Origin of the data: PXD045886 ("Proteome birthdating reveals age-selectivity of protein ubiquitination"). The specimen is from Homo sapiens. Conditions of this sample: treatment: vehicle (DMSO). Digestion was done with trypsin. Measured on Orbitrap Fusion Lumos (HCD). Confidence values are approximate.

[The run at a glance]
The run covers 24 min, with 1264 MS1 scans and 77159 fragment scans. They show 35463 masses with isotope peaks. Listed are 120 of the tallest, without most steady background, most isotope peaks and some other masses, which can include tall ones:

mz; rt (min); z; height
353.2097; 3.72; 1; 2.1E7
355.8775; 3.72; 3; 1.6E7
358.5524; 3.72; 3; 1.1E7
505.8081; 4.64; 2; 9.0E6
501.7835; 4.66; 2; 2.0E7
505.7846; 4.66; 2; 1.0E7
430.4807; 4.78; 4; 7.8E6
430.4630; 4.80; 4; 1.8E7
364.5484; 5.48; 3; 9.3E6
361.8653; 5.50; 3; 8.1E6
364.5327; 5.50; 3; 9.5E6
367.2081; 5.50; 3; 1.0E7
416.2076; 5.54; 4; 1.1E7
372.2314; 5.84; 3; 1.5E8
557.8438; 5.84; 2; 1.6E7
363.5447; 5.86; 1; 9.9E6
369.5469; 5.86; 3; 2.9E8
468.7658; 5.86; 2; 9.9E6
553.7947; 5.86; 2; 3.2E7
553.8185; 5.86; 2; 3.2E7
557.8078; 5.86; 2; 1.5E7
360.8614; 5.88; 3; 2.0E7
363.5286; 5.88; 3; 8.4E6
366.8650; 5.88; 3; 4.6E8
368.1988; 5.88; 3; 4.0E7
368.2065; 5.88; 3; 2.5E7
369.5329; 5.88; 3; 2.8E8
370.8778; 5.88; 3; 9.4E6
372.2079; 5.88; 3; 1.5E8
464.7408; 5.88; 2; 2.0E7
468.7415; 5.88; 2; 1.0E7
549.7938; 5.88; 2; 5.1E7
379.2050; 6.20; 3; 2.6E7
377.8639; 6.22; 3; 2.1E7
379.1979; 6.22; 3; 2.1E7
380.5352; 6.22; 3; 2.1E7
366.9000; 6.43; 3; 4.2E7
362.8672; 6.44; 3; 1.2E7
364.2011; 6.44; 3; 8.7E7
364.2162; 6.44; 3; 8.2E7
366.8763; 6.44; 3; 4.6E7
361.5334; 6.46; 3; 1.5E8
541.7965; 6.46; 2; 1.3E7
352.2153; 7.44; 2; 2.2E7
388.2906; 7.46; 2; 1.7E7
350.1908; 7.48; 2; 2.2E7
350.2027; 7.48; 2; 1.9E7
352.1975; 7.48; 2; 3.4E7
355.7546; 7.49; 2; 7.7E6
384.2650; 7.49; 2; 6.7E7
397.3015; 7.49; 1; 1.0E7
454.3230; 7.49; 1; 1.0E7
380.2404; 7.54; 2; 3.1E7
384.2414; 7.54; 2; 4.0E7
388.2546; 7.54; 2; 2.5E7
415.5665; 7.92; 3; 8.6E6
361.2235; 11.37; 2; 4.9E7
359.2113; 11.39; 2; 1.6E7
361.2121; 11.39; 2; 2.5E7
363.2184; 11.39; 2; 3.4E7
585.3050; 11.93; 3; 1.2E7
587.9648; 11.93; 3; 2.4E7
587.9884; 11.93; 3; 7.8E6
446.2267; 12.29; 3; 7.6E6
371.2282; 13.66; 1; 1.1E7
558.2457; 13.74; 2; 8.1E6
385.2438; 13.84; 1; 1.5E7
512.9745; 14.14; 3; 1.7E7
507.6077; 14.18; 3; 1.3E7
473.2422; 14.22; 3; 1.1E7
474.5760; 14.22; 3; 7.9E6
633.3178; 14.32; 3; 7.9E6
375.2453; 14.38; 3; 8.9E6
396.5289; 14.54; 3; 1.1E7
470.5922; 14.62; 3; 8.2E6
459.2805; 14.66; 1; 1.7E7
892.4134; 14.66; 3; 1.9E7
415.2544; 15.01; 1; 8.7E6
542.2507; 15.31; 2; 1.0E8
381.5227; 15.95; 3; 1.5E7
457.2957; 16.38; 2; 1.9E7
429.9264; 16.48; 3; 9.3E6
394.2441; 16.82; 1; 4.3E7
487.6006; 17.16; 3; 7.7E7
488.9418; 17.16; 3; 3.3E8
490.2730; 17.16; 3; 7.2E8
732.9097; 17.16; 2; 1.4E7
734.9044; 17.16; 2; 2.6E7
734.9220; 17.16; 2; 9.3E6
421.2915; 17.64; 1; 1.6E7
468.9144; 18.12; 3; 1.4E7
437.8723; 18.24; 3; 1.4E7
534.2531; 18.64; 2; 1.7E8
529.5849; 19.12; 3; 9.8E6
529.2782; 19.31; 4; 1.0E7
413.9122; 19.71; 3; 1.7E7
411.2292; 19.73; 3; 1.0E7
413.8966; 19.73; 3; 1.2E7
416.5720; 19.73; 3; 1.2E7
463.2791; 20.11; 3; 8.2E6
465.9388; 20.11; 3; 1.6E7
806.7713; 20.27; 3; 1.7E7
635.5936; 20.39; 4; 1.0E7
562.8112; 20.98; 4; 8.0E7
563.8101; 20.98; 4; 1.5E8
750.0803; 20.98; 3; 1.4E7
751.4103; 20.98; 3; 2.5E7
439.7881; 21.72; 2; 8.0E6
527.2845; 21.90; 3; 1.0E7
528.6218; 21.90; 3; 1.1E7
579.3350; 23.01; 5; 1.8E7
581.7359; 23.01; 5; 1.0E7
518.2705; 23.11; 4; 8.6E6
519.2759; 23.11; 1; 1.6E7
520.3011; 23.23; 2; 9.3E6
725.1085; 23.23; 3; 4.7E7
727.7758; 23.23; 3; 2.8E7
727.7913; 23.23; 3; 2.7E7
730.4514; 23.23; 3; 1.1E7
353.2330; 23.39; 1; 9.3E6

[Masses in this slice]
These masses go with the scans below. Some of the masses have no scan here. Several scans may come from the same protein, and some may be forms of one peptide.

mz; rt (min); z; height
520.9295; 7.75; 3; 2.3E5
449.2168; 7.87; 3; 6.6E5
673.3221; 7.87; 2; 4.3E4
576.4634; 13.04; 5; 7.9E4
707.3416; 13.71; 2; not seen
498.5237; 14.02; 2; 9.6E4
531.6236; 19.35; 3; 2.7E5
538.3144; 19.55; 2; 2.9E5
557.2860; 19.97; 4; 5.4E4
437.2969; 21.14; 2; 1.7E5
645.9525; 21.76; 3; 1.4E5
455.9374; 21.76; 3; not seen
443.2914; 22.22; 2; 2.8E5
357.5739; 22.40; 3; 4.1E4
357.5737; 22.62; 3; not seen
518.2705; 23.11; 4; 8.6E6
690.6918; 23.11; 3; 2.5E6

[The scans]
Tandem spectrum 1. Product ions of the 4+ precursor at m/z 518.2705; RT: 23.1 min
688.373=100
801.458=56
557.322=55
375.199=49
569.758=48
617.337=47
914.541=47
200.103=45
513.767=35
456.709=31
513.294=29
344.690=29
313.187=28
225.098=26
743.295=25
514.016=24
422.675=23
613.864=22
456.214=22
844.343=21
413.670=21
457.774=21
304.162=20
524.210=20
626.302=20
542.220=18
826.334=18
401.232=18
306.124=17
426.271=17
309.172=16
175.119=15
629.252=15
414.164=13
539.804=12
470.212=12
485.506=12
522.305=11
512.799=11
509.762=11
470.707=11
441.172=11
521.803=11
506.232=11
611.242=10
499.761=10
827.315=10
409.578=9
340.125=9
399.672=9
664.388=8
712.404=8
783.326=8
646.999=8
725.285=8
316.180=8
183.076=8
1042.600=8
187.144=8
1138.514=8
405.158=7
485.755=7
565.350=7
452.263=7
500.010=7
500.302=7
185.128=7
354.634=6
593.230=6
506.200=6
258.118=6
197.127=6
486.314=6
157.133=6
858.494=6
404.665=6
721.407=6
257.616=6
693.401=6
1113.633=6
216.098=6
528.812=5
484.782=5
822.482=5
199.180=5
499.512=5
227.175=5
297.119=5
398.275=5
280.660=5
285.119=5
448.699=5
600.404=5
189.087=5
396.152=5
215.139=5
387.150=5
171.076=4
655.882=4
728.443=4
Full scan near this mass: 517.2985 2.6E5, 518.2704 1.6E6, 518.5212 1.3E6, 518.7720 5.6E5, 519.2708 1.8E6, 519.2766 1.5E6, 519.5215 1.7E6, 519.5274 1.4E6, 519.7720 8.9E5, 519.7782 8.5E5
Marked peaks: 175.119 y1, 304.162 y2, 375.199 y3, 617.337 y4, 309.172 y4^2, 688.373 y5, 344.690 y5^2, 801.458 y6, 401.232 y6^2, 914.541 y7, 457.774 y7^2, 1042.600 y8, 521.803 y8^2, 1113.633 y9, 557.322 y9^2, 613.864 y10^2, 409.578 y10^3, 664.388 y11^2, 721.407 y12^2, 225.098 b2, 340.125 b3, 441.172 b4, 542.220 b5, 629.252 b6, 743.295 b7, 844.343 b8, 422.675 b8^2, 512.799 y8-H2O^2, 513.294 y8-NH3^2, 712.404 y12-H2O^2, 524.210 b5-H2O, 611.242 b6-H2O, 306.124 b6-H2O^2, 725.285 b7-H2O, 826.334 b8-H2O, 827.315 b8-NH3, 413.670 b8-H2O^2, 414.164 b8-NH3^2, 470.212 b9-H2O^2, 470.707 b9-NH3^2, 1138.514 b11-H2O, 569.758 b11-H2O^2, 626.302 b12-H2O^2, 513.767 precursor-H2O^4, 514.016 precursor-NH3^4, 157.133 int LA-CO, 171.076 int TS-H2O, 185.128 int LA, 187.144 int TL-CO, 189.087 int TS, 197.127 int TL-H2O, 199.180 int LL-CO, 200.103 int AQ, 215.139 int TL, 216.098 int NT, 227.175 int LL, 313.187 int LAQ, 426.271 int LAQL, 522.305 y8^2 isotope
Interpretation: SHDTTSNTLAQLLAK[GG]AER
Certainty: 99%
Not ruled out: none
From: Caveolae-associated protein 3 (CAVIN3, Q969G5)

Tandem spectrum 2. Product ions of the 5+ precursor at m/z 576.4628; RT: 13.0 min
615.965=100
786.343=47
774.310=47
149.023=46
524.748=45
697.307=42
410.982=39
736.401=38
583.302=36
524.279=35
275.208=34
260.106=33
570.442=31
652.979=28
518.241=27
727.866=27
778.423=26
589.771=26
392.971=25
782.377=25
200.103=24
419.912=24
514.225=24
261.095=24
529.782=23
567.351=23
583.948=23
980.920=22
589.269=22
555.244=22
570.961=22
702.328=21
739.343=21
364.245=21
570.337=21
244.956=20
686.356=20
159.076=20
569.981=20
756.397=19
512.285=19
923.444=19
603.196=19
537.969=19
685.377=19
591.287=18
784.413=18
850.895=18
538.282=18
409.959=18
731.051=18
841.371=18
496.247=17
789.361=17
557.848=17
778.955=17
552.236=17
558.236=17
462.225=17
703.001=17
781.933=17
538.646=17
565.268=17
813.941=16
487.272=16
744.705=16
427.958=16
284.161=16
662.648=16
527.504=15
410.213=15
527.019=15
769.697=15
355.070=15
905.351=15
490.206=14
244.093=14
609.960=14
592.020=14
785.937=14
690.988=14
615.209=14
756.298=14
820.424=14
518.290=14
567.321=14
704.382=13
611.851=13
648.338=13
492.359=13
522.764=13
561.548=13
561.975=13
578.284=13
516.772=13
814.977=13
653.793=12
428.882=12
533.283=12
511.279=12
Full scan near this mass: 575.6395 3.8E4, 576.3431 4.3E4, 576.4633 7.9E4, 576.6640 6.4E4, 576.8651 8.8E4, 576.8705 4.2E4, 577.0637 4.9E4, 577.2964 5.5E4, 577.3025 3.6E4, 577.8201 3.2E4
Marked peaks: 275.208 y2, 410.213 y7^2, 524.748 y10^2, 589.269 y11^2, 653.793 y12^2, 697.307 y13^2, 923.444 y16^2, 615.965 y16^3, 702.328 y18^3, 200.103 b2, 514.225 b6, 774.310 b8, 905.351 b9, 756.298 b8-H2O, 244.093 int DGA, 589.771 y11^2 isotope
Interpretation: AQDGAAMEMQPLK[GG]SEEGGDGDEKDKK
Certainty: 90%
Not ruled out: none
From: Plasma membrane calcium-transporting ATPase 1 (ATP2B1, P20020)

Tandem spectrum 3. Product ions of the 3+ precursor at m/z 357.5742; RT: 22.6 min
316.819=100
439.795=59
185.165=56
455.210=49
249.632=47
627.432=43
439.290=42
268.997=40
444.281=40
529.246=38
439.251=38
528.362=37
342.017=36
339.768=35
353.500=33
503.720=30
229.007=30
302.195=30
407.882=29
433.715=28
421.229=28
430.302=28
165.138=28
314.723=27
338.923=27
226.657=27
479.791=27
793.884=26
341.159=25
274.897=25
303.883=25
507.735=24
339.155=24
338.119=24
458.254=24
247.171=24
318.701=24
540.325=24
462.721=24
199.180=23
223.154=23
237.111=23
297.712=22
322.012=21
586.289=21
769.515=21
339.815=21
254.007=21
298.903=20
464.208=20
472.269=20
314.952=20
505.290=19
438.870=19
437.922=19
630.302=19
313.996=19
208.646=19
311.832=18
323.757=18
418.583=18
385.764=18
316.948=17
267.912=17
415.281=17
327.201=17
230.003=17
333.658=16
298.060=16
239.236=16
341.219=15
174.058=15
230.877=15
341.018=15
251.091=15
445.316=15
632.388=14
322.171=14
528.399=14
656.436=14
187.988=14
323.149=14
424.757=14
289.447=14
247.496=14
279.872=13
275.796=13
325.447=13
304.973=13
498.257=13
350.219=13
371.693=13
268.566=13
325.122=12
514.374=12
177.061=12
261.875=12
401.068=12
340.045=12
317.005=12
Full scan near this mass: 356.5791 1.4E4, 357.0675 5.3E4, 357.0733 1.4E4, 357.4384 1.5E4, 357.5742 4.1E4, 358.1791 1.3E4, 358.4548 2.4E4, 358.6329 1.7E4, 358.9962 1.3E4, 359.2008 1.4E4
Marked peaks: 302.195 y2, 415.281 y3, 528.362 y4, 627.432 y5, 439.290 y7^2, 444.281 b4, 656.436 b6, 769.515 b7
Interpretation: GK[Label:13C(6)15N(2)]LHVLLFK[Label:13C(6)15N(2)]
Certainty: 25%
Not ruled out: none
From: Caveolae-associated protein 3 (CAVIN3, Q969G5), if the peptide is right

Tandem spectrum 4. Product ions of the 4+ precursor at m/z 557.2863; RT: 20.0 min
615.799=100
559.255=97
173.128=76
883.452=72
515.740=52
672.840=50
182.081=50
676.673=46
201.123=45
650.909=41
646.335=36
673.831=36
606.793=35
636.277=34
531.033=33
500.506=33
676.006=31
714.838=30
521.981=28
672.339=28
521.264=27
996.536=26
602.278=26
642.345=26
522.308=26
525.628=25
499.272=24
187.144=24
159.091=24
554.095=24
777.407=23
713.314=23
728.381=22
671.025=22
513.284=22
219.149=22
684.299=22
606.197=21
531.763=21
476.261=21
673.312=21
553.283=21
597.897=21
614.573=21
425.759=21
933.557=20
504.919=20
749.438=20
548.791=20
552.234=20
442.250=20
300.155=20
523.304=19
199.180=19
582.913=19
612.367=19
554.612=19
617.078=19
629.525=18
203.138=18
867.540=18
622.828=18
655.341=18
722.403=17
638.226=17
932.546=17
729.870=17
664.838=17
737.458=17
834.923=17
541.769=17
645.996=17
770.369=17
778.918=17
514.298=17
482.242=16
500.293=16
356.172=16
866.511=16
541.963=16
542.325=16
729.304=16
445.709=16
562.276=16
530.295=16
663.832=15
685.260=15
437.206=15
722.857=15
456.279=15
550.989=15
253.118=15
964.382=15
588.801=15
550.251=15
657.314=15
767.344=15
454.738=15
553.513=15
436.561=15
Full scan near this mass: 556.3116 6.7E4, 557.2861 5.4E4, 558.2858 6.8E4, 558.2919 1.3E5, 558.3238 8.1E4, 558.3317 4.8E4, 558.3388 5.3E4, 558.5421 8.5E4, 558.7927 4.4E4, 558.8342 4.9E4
Marked peaks: 636.277 y6, 515.740 y10^2, 559.255 y11^2, 615.799 y12^2, 672.339 y13^2, 777.407 y15^2, 834.923 y16^2, 676.006 y18^3, 201.123 b2, 673.312 b5, 770.369 b6, 883.452 b7, 996.536 b8, 550.251 y11-H2O^2, 606.793 y12-H2O^2, 663.832 y13-NH3^2, 173.128 a2
Interpretation: SLDK[GG]DPLLLSGTHVMEGSGR
Certainty: 99%
Not ruled out: none
From: Plasma membrane calcium-transporting ATPase 1 (ATP2B1, P20020)

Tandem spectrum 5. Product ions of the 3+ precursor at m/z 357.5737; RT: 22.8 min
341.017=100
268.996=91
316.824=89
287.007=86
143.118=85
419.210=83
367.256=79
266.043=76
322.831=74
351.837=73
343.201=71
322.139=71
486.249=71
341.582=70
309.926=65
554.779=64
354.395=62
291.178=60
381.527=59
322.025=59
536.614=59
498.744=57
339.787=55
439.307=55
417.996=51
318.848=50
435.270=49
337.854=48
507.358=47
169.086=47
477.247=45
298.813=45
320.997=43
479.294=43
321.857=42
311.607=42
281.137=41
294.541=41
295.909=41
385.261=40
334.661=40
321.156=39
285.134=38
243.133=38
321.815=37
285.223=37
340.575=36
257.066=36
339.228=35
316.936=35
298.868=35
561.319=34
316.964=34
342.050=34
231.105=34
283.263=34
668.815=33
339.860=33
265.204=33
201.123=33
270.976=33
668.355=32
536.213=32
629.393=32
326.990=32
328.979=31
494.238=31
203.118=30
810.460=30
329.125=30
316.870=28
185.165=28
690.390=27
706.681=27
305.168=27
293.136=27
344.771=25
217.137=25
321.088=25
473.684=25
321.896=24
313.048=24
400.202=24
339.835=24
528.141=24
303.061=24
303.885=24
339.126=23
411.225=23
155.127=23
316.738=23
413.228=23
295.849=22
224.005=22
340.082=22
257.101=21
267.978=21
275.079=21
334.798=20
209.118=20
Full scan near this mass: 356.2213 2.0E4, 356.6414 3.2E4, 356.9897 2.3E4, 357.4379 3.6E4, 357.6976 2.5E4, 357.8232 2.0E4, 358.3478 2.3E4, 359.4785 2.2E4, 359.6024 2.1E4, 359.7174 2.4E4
Marked peaks: nothing assigned
Interpretation: no peptide assigned

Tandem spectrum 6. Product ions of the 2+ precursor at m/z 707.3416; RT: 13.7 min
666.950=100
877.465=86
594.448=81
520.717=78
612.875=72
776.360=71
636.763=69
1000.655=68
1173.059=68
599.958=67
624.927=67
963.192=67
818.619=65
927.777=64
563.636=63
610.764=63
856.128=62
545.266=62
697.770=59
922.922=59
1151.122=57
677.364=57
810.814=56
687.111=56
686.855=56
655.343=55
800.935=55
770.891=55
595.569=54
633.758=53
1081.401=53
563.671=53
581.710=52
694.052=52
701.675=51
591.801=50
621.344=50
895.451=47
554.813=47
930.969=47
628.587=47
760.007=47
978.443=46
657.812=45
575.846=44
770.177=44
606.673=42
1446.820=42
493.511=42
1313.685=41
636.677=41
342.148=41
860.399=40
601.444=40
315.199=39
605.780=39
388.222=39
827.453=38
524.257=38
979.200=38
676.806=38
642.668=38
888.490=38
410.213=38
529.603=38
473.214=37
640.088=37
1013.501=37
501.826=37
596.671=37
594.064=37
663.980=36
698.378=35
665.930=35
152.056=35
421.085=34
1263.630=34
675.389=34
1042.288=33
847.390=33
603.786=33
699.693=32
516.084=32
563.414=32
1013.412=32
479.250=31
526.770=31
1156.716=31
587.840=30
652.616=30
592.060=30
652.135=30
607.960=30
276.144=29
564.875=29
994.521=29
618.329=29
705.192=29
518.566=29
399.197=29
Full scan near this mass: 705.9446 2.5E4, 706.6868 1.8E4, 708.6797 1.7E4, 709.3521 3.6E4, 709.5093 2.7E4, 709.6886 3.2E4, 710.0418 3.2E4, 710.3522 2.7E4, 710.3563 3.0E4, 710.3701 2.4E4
Marked peaks: nothing assigned
Interpretation: unassigned

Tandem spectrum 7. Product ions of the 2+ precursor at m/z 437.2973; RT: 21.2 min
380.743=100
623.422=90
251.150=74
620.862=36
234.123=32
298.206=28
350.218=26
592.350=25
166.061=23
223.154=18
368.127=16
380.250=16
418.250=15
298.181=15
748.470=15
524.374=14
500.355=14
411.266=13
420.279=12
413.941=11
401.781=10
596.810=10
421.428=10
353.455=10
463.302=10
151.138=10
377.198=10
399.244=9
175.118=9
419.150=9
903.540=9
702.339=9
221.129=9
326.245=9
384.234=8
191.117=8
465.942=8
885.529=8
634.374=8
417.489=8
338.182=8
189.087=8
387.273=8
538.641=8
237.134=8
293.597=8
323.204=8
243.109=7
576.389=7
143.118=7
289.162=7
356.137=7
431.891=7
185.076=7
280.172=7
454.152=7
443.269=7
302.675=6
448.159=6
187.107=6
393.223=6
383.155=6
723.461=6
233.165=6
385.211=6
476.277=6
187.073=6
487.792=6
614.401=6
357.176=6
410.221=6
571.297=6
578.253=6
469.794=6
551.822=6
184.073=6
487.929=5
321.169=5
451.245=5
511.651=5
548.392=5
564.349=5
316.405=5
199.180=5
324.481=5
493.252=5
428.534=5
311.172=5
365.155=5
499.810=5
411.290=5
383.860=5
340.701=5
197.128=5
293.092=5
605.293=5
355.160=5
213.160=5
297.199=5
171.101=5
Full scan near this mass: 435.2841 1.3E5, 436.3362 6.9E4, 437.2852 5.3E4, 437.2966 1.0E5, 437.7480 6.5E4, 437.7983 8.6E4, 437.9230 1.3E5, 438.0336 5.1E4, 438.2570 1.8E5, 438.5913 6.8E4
Marked peaks: 151.138 y1, 298.206 y2, 411.290 y3, 524.374 y4, 251.150 b2, 350.218 b3, 463.302 b4, 576.389 b5, 723.461 b6, 223.154 a2, 548.392 a5
Interpretation: LHVLLFK[Label:2H(4)]
Certainty: 95%
Not ruled out: none
From: Caveolae-associated protein 3 (CAVIN3, Q969G5)

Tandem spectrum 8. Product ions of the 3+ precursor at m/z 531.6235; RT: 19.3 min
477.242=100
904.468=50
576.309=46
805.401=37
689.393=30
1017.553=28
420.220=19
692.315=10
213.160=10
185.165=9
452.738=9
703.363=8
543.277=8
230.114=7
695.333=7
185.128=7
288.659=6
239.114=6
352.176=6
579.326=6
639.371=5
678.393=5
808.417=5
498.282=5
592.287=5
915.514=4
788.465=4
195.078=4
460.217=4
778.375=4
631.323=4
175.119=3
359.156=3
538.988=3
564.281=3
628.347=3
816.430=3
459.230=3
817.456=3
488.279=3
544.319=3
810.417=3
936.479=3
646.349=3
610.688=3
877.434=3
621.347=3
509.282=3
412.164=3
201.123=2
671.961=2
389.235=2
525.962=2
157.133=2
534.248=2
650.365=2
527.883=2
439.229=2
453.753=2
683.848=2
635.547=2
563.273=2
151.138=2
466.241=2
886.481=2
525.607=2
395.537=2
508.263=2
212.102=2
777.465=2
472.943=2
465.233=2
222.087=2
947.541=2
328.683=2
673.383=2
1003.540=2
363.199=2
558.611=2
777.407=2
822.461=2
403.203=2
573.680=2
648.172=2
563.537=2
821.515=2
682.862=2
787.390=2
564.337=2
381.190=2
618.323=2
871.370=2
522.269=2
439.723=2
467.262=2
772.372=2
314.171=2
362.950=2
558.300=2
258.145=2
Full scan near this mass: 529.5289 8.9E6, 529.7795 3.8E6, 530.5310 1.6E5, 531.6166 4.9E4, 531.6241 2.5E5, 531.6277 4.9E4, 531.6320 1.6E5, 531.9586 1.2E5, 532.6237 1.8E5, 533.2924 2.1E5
Marked peaks: nothing assigned
Interpretation: no confident match

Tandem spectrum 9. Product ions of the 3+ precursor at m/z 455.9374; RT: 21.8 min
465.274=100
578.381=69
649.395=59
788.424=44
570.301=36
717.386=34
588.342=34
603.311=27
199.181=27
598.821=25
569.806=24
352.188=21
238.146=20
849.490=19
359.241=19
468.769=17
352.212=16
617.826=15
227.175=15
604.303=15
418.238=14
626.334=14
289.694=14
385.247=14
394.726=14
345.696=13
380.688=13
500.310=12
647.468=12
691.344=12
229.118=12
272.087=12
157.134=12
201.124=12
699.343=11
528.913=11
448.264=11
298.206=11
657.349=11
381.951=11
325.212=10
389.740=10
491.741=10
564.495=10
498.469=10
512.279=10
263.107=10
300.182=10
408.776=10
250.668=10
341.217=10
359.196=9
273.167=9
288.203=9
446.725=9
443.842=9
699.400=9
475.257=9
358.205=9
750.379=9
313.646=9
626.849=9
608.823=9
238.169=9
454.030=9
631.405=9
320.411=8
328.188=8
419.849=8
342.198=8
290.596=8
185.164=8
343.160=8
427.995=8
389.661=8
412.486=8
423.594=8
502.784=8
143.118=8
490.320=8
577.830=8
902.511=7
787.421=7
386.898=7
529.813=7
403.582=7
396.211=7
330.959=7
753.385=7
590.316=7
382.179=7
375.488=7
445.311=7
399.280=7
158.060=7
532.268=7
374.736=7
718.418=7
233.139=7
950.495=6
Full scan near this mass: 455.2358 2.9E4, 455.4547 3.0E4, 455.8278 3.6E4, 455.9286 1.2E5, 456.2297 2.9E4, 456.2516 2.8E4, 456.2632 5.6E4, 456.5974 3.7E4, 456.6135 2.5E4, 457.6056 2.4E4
Marked peaks: nothing assigned
Interpretation: no reliable match

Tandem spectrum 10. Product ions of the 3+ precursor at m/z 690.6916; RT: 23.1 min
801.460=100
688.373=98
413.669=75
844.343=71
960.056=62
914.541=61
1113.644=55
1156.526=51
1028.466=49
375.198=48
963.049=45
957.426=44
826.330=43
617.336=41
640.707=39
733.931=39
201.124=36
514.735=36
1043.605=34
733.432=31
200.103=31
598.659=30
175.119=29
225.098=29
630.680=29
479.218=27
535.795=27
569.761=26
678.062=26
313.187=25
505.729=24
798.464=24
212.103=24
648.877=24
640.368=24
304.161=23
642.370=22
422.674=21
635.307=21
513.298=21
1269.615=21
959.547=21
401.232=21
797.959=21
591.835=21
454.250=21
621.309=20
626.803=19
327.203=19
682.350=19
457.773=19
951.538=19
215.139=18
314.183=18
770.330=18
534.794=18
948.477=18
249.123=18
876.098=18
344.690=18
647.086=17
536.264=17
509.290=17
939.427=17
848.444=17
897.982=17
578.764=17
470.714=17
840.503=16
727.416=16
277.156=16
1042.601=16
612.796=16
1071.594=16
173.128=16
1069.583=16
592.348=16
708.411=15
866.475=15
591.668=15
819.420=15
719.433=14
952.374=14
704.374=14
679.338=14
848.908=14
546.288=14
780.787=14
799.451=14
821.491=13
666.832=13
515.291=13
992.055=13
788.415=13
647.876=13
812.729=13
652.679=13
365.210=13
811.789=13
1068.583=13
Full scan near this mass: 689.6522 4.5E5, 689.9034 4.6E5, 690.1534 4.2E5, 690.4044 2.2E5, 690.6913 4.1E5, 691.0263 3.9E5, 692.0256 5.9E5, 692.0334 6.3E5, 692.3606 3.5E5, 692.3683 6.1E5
Same neutral mass as scan 1, in a different charge state and at about the same time. Shared peaks include scan 1's y5, y5^2, y6, y6^2, y7, y7^2, y8 and y9.
Marked peaks: 175.119 y1, 304.161 y2, 375.198 y3, 617.336 y4, 688.373 y5, 344.690 y5^2, 801.460 y6, 401.232 y6^2, 914.541 y7, 457.773 y7^2, 1042.601 y8, 1113.644 y9, 225.098 b2, 844.343 b8, 422.674 b8^2, 957.426 b9, 479.218 b9^2, 1028.466 b10, 514.735 b10^2, 1156.526 b11, 578.764 b11^2, 1269.615 b12, 635.307 b12^2, 848.444 b15^2, 948.477 b17^2, 826.330 b8-H2O, 413.669 b8-H2O^2, 505.729 b10-H2O^2, 569.761 b11-H2O^2, 200.103 int AQ, 215.139 int TL, 313.187 int LAQ, 314.183 int AK[GG]
Interpretation: SHDTTSNTLAQLLAK[GG]AER
Certainty: 99%
Not ruled out: none
From: Caveolae-associated protein 3 (CAVIN3, Q969G5)

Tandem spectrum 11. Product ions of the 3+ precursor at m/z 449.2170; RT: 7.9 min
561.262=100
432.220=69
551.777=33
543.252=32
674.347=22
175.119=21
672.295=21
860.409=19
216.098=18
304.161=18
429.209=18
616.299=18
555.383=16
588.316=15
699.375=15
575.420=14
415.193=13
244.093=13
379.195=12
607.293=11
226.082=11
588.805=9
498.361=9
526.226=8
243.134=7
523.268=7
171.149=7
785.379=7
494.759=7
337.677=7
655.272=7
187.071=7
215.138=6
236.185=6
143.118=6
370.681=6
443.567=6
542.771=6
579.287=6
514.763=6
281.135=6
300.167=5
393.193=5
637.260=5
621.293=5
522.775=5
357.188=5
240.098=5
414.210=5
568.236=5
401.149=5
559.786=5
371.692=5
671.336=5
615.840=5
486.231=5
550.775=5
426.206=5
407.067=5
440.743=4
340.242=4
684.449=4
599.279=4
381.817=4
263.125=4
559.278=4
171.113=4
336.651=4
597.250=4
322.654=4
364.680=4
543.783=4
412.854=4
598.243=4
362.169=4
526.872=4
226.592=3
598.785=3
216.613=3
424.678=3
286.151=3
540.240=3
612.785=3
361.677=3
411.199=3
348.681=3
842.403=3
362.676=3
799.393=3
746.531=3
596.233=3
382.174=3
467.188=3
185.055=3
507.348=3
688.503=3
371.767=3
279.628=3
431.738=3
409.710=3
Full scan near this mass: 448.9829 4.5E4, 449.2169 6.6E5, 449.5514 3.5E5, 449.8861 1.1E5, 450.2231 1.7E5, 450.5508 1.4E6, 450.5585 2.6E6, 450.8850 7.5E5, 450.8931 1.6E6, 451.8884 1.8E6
Marked peaks: 175.119 y1, 304.161 y2, 432.220 y3, 216.613 y3^2, 561.262 y4, 281.135 y4^2, 674.347 y5, 337.677 y5^2, 860.409 y7, 551.777 y8^2, 616.299 y9^2, 411.199 y9^3, 244.093 b2, 486.231 b3, 543.252 b4, 672.295 b5, 336.651 b5^2, 785.379 b6, 393.193 b6^2, 286.151 y2-H2O, 414.210 y3-H2O, 415.193 y3-NH3, 842.403 y7-H2O, 542.771 y8-H2O^2, 607.293 y9-H2O^2, 226.082 b2-H2O, 526.226 b4-NH3, 263.125 b4-H2O^2, 655.272 b5-NH3, 216.098 a2, 187.071 int GE, 215.138 int EI-CO, 243.134 int EI, 300.167 int K[GG]G, 429.209 int EK[GG]G
Interpretation: NEK[GG]GEIEQER
Certainty: 99%
Not ruled out: none
From: Plasma membrane calcium-transporting ATPase 1 (ATP2B1, P20020) (or a close relative)

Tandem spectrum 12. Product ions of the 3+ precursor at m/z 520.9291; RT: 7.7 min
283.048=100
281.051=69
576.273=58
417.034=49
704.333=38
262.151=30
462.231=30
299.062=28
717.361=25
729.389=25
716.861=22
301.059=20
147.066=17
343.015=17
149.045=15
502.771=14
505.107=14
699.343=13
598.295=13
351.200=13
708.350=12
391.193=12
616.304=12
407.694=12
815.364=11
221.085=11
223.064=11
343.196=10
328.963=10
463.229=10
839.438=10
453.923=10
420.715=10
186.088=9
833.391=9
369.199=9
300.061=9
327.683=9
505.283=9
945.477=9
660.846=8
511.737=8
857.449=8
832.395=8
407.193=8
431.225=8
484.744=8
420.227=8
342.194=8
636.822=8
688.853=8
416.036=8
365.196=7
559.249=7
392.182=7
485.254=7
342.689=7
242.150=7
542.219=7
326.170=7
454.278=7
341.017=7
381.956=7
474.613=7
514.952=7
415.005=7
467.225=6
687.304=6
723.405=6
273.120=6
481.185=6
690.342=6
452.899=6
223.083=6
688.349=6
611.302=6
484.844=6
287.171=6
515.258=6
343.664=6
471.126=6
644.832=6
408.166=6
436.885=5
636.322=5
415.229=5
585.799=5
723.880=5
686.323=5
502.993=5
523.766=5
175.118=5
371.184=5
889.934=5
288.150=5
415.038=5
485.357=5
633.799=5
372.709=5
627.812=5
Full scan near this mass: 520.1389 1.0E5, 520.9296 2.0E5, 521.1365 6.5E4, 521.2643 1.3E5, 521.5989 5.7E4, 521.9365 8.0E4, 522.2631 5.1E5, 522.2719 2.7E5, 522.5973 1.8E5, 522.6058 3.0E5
Marked peaks: 175.118 y1, 262.151 y2, 391.193 y3, 462.231 y4, 576.273 y5, 704.333 y6, 832.395 y7, 945.477 y8, 523.766 y9^2, 644.832 y10^2, 688.349 y11^2, 716.861 y12^2, 186.088 b3, 273.120 b4, 515.258 b5, 616.304 b6, 729.389 b7, 365.196 b7^2, 857.449 b8, 585.799 b11^2, 559.249 y5-NH3, 686.323 y6-H2O, 687.304 y6-NH3, 343.664 y6-H2O^2, 815.364 y7-NH3, 407.694 y7-H2O^2, 636.322 y10-NH3^2, 708.350 y12-NH3^2, 598.295 b6-H2O, 839.438 b8-H2O, 420.227 b8-H2O^2, 420.715 b8-NH3^2, 484.744 b9-NH3^2, 343.196 int TLQ, 431.225 int SK[GG]T, 636.822 y10-NH3^2 isotope, 688.853 y11^2 isotope, 717.361 y12^2 isotope
Interpretation: GAGSK[GG]TLQQNAESR
Certainty: 99%
Not ruled out: none
From: BAG family molecular chaperone regulator 2 (BAG2, O95816)

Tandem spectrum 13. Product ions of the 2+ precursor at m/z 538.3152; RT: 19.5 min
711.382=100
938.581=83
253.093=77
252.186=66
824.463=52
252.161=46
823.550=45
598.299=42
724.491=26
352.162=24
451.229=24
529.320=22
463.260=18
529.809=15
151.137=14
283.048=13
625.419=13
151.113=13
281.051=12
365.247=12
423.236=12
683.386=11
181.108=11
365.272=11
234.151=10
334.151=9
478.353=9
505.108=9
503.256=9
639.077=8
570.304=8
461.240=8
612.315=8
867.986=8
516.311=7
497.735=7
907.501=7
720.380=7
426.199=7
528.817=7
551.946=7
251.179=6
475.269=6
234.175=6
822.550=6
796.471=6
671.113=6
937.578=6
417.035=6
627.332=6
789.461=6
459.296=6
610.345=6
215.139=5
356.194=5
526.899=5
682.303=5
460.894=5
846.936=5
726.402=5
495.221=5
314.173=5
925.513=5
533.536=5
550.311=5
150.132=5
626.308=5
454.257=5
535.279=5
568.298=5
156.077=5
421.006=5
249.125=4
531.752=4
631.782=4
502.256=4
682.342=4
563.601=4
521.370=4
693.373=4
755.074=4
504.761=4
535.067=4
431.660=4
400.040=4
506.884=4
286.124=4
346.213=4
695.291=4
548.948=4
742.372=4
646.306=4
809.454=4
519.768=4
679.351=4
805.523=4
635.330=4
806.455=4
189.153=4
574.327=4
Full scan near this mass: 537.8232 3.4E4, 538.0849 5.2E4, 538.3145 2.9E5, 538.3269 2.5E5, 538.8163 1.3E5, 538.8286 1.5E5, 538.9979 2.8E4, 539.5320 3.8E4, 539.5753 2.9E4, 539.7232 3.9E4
Marked peaks: nothing assigned
Interpretation: unknown

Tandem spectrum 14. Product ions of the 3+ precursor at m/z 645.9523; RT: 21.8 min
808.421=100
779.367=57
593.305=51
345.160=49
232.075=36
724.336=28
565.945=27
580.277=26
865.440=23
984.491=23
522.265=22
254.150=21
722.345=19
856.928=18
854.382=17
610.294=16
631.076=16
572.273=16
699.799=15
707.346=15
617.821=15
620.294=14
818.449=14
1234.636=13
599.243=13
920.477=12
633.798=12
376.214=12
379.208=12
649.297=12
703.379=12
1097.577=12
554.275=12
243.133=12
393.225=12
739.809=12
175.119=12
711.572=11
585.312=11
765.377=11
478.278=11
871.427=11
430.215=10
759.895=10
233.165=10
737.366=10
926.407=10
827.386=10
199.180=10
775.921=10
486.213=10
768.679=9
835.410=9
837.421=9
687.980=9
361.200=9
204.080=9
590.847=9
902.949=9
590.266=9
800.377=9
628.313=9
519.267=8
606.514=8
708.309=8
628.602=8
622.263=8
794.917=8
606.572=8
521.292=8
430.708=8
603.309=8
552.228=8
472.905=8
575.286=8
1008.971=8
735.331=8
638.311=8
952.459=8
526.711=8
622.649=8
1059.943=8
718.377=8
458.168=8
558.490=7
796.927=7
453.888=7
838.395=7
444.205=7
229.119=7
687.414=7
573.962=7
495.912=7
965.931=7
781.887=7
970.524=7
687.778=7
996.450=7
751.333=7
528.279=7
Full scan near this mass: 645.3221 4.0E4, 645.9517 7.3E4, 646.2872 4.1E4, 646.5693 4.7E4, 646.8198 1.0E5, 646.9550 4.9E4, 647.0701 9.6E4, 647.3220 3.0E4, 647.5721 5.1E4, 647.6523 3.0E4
Marked peaks: 175.119 y1, 393.225 y3, 522.265 y4, 593.305 y5, 722.345 y6, 779.367 y7, 926.407 y8, 739.809 y13^2, 232.075 b2, 345.160 b3, 575.286 y5-H2O, 622.263 y11-NH3^2, 687.778 y12-NH3^2, 204.080 a2
Interpretation: AC[Carbamidomethyl]LISMGYNM[Oxidation]GEAEFAR
Certainty: 85%
Not ruled out: AC[Carbamidomethyl]LISM[Oxidation]GYNMGEAEFAR [15%]
From: Isoform 2 of Alpha-actinin-1 (ACTN1, P12814-2) (or a close relative)
Looks chimeric with: QHIVNDM[Oxidation]NPGNLHLFINAYNSR, charge 4, m/z 646.57; its peaks: 379.208 b3, 478.278 b4, 610.294 y5, 707.346 b6, 724.336 y6, 837.421 y7, 854.382 b7, 984.491 y8, 1097.577 y9, 1234.636 y10

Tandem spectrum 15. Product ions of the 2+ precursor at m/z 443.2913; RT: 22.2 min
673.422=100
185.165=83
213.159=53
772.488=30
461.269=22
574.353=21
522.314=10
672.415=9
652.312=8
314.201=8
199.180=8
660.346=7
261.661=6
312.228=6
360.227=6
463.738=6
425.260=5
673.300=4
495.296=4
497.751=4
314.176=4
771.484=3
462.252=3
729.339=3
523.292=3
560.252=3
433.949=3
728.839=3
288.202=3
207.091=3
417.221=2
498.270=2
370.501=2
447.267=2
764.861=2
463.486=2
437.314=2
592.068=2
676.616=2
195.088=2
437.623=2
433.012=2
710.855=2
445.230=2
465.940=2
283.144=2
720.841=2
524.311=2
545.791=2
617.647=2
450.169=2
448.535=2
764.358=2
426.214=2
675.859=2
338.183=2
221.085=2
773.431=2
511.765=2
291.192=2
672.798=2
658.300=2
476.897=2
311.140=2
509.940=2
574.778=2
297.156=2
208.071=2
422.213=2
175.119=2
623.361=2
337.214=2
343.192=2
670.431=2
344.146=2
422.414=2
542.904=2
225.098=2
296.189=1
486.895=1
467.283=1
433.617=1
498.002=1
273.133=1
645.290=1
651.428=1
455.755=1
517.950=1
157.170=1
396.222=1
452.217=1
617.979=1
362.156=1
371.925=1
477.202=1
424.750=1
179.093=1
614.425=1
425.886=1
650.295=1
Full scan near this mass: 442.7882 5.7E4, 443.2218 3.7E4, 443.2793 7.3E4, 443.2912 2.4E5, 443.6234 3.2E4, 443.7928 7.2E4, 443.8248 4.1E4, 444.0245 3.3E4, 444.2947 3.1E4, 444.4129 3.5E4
Marked peaks: 314.201 y2, 461.269 y3, 574.353 y4, 673.422 y5, 337.214 y5^2, 772.488 y6, 213.159 b2, 312.228 b3, 296.189 y2-H2O, 185.165 a2, 283.144 int FY-CO, 311.140 int FY, 360.227 int VLF, 523.292 int VLFY
Interpretation: IVVLFYK[Label:2H(4)]
Certainty: 98%
Not ruled out: none
From: eIF5-mimic protein 1 (BZW2, Q9Y6E2) (or a close relative)

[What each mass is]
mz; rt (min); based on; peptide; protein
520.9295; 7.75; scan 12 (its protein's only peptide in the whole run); GAGSK[GG]TLQQNAESR; BAG2 (rests on one peptide)
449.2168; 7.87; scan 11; NEK[GG]GEIEQER; ATP2B1 (or a close relative)
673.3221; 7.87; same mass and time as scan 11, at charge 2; NEK[GG]GEIEQER; ATP2B1 (or a close relative)
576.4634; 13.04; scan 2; AQDGAAMEMQPLK[GG]SEEGGDGDEKDKK; ATP2B1
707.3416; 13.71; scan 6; unknown; -
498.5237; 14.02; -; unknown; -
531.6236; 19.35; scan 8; unknown; -
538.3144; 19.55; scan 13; unknown; -
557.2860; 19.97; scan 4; SLDK[GG]DPLLLSGTHVMEGSGR; ATP2B1
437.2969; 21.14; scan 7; LHVLLFK[Label:2H(4)]; CAVIN3
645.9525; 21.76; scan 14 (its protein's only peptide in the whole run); AC[Carbamidomethyl]LISMGYNM[Oxidation]GEAEFAR (site uncertain); ACTN1 (or a close relative) (rests on one peptide)
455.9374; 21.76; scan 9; unknown; -
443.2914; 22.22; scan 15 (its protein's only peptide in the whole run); IVVLFYK[Label:2H(4)]; BZW2 (or a close relative) (rests on one peptide)
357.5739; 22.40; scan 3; GK[Label:13C(6)15N(2)]LHVLLFK[Label:13C(6)15N(2)] (only a guess); CAVIN3, if the peptide is right
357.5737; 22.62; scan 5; unknown; -
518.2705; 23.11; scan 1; SHDTTSNTLAQLLAK[GG]AER; CAVIN3
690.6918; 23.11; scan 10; SHDTTSNTLAQLLAK[GG]AER; CAVIN3

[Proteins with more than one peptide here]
- Scans 1, 7 and 10: 2 peptides of Caveolae-associated protein 3 (CAVIN3, Q969G5). These scans cover residues 70-87 and 122-128 of its 261 residues. Scan 3 may belong here too.
- Scans 2, 4 and 11: 3 peptides of Plasma membrane calcium-transporting ATPase 1 (ATP2B1, P20020). These scans cover residues 253-272, 325-350 and 745-754 of its 1220 residues. 1 of the peptides could also come from a close relative.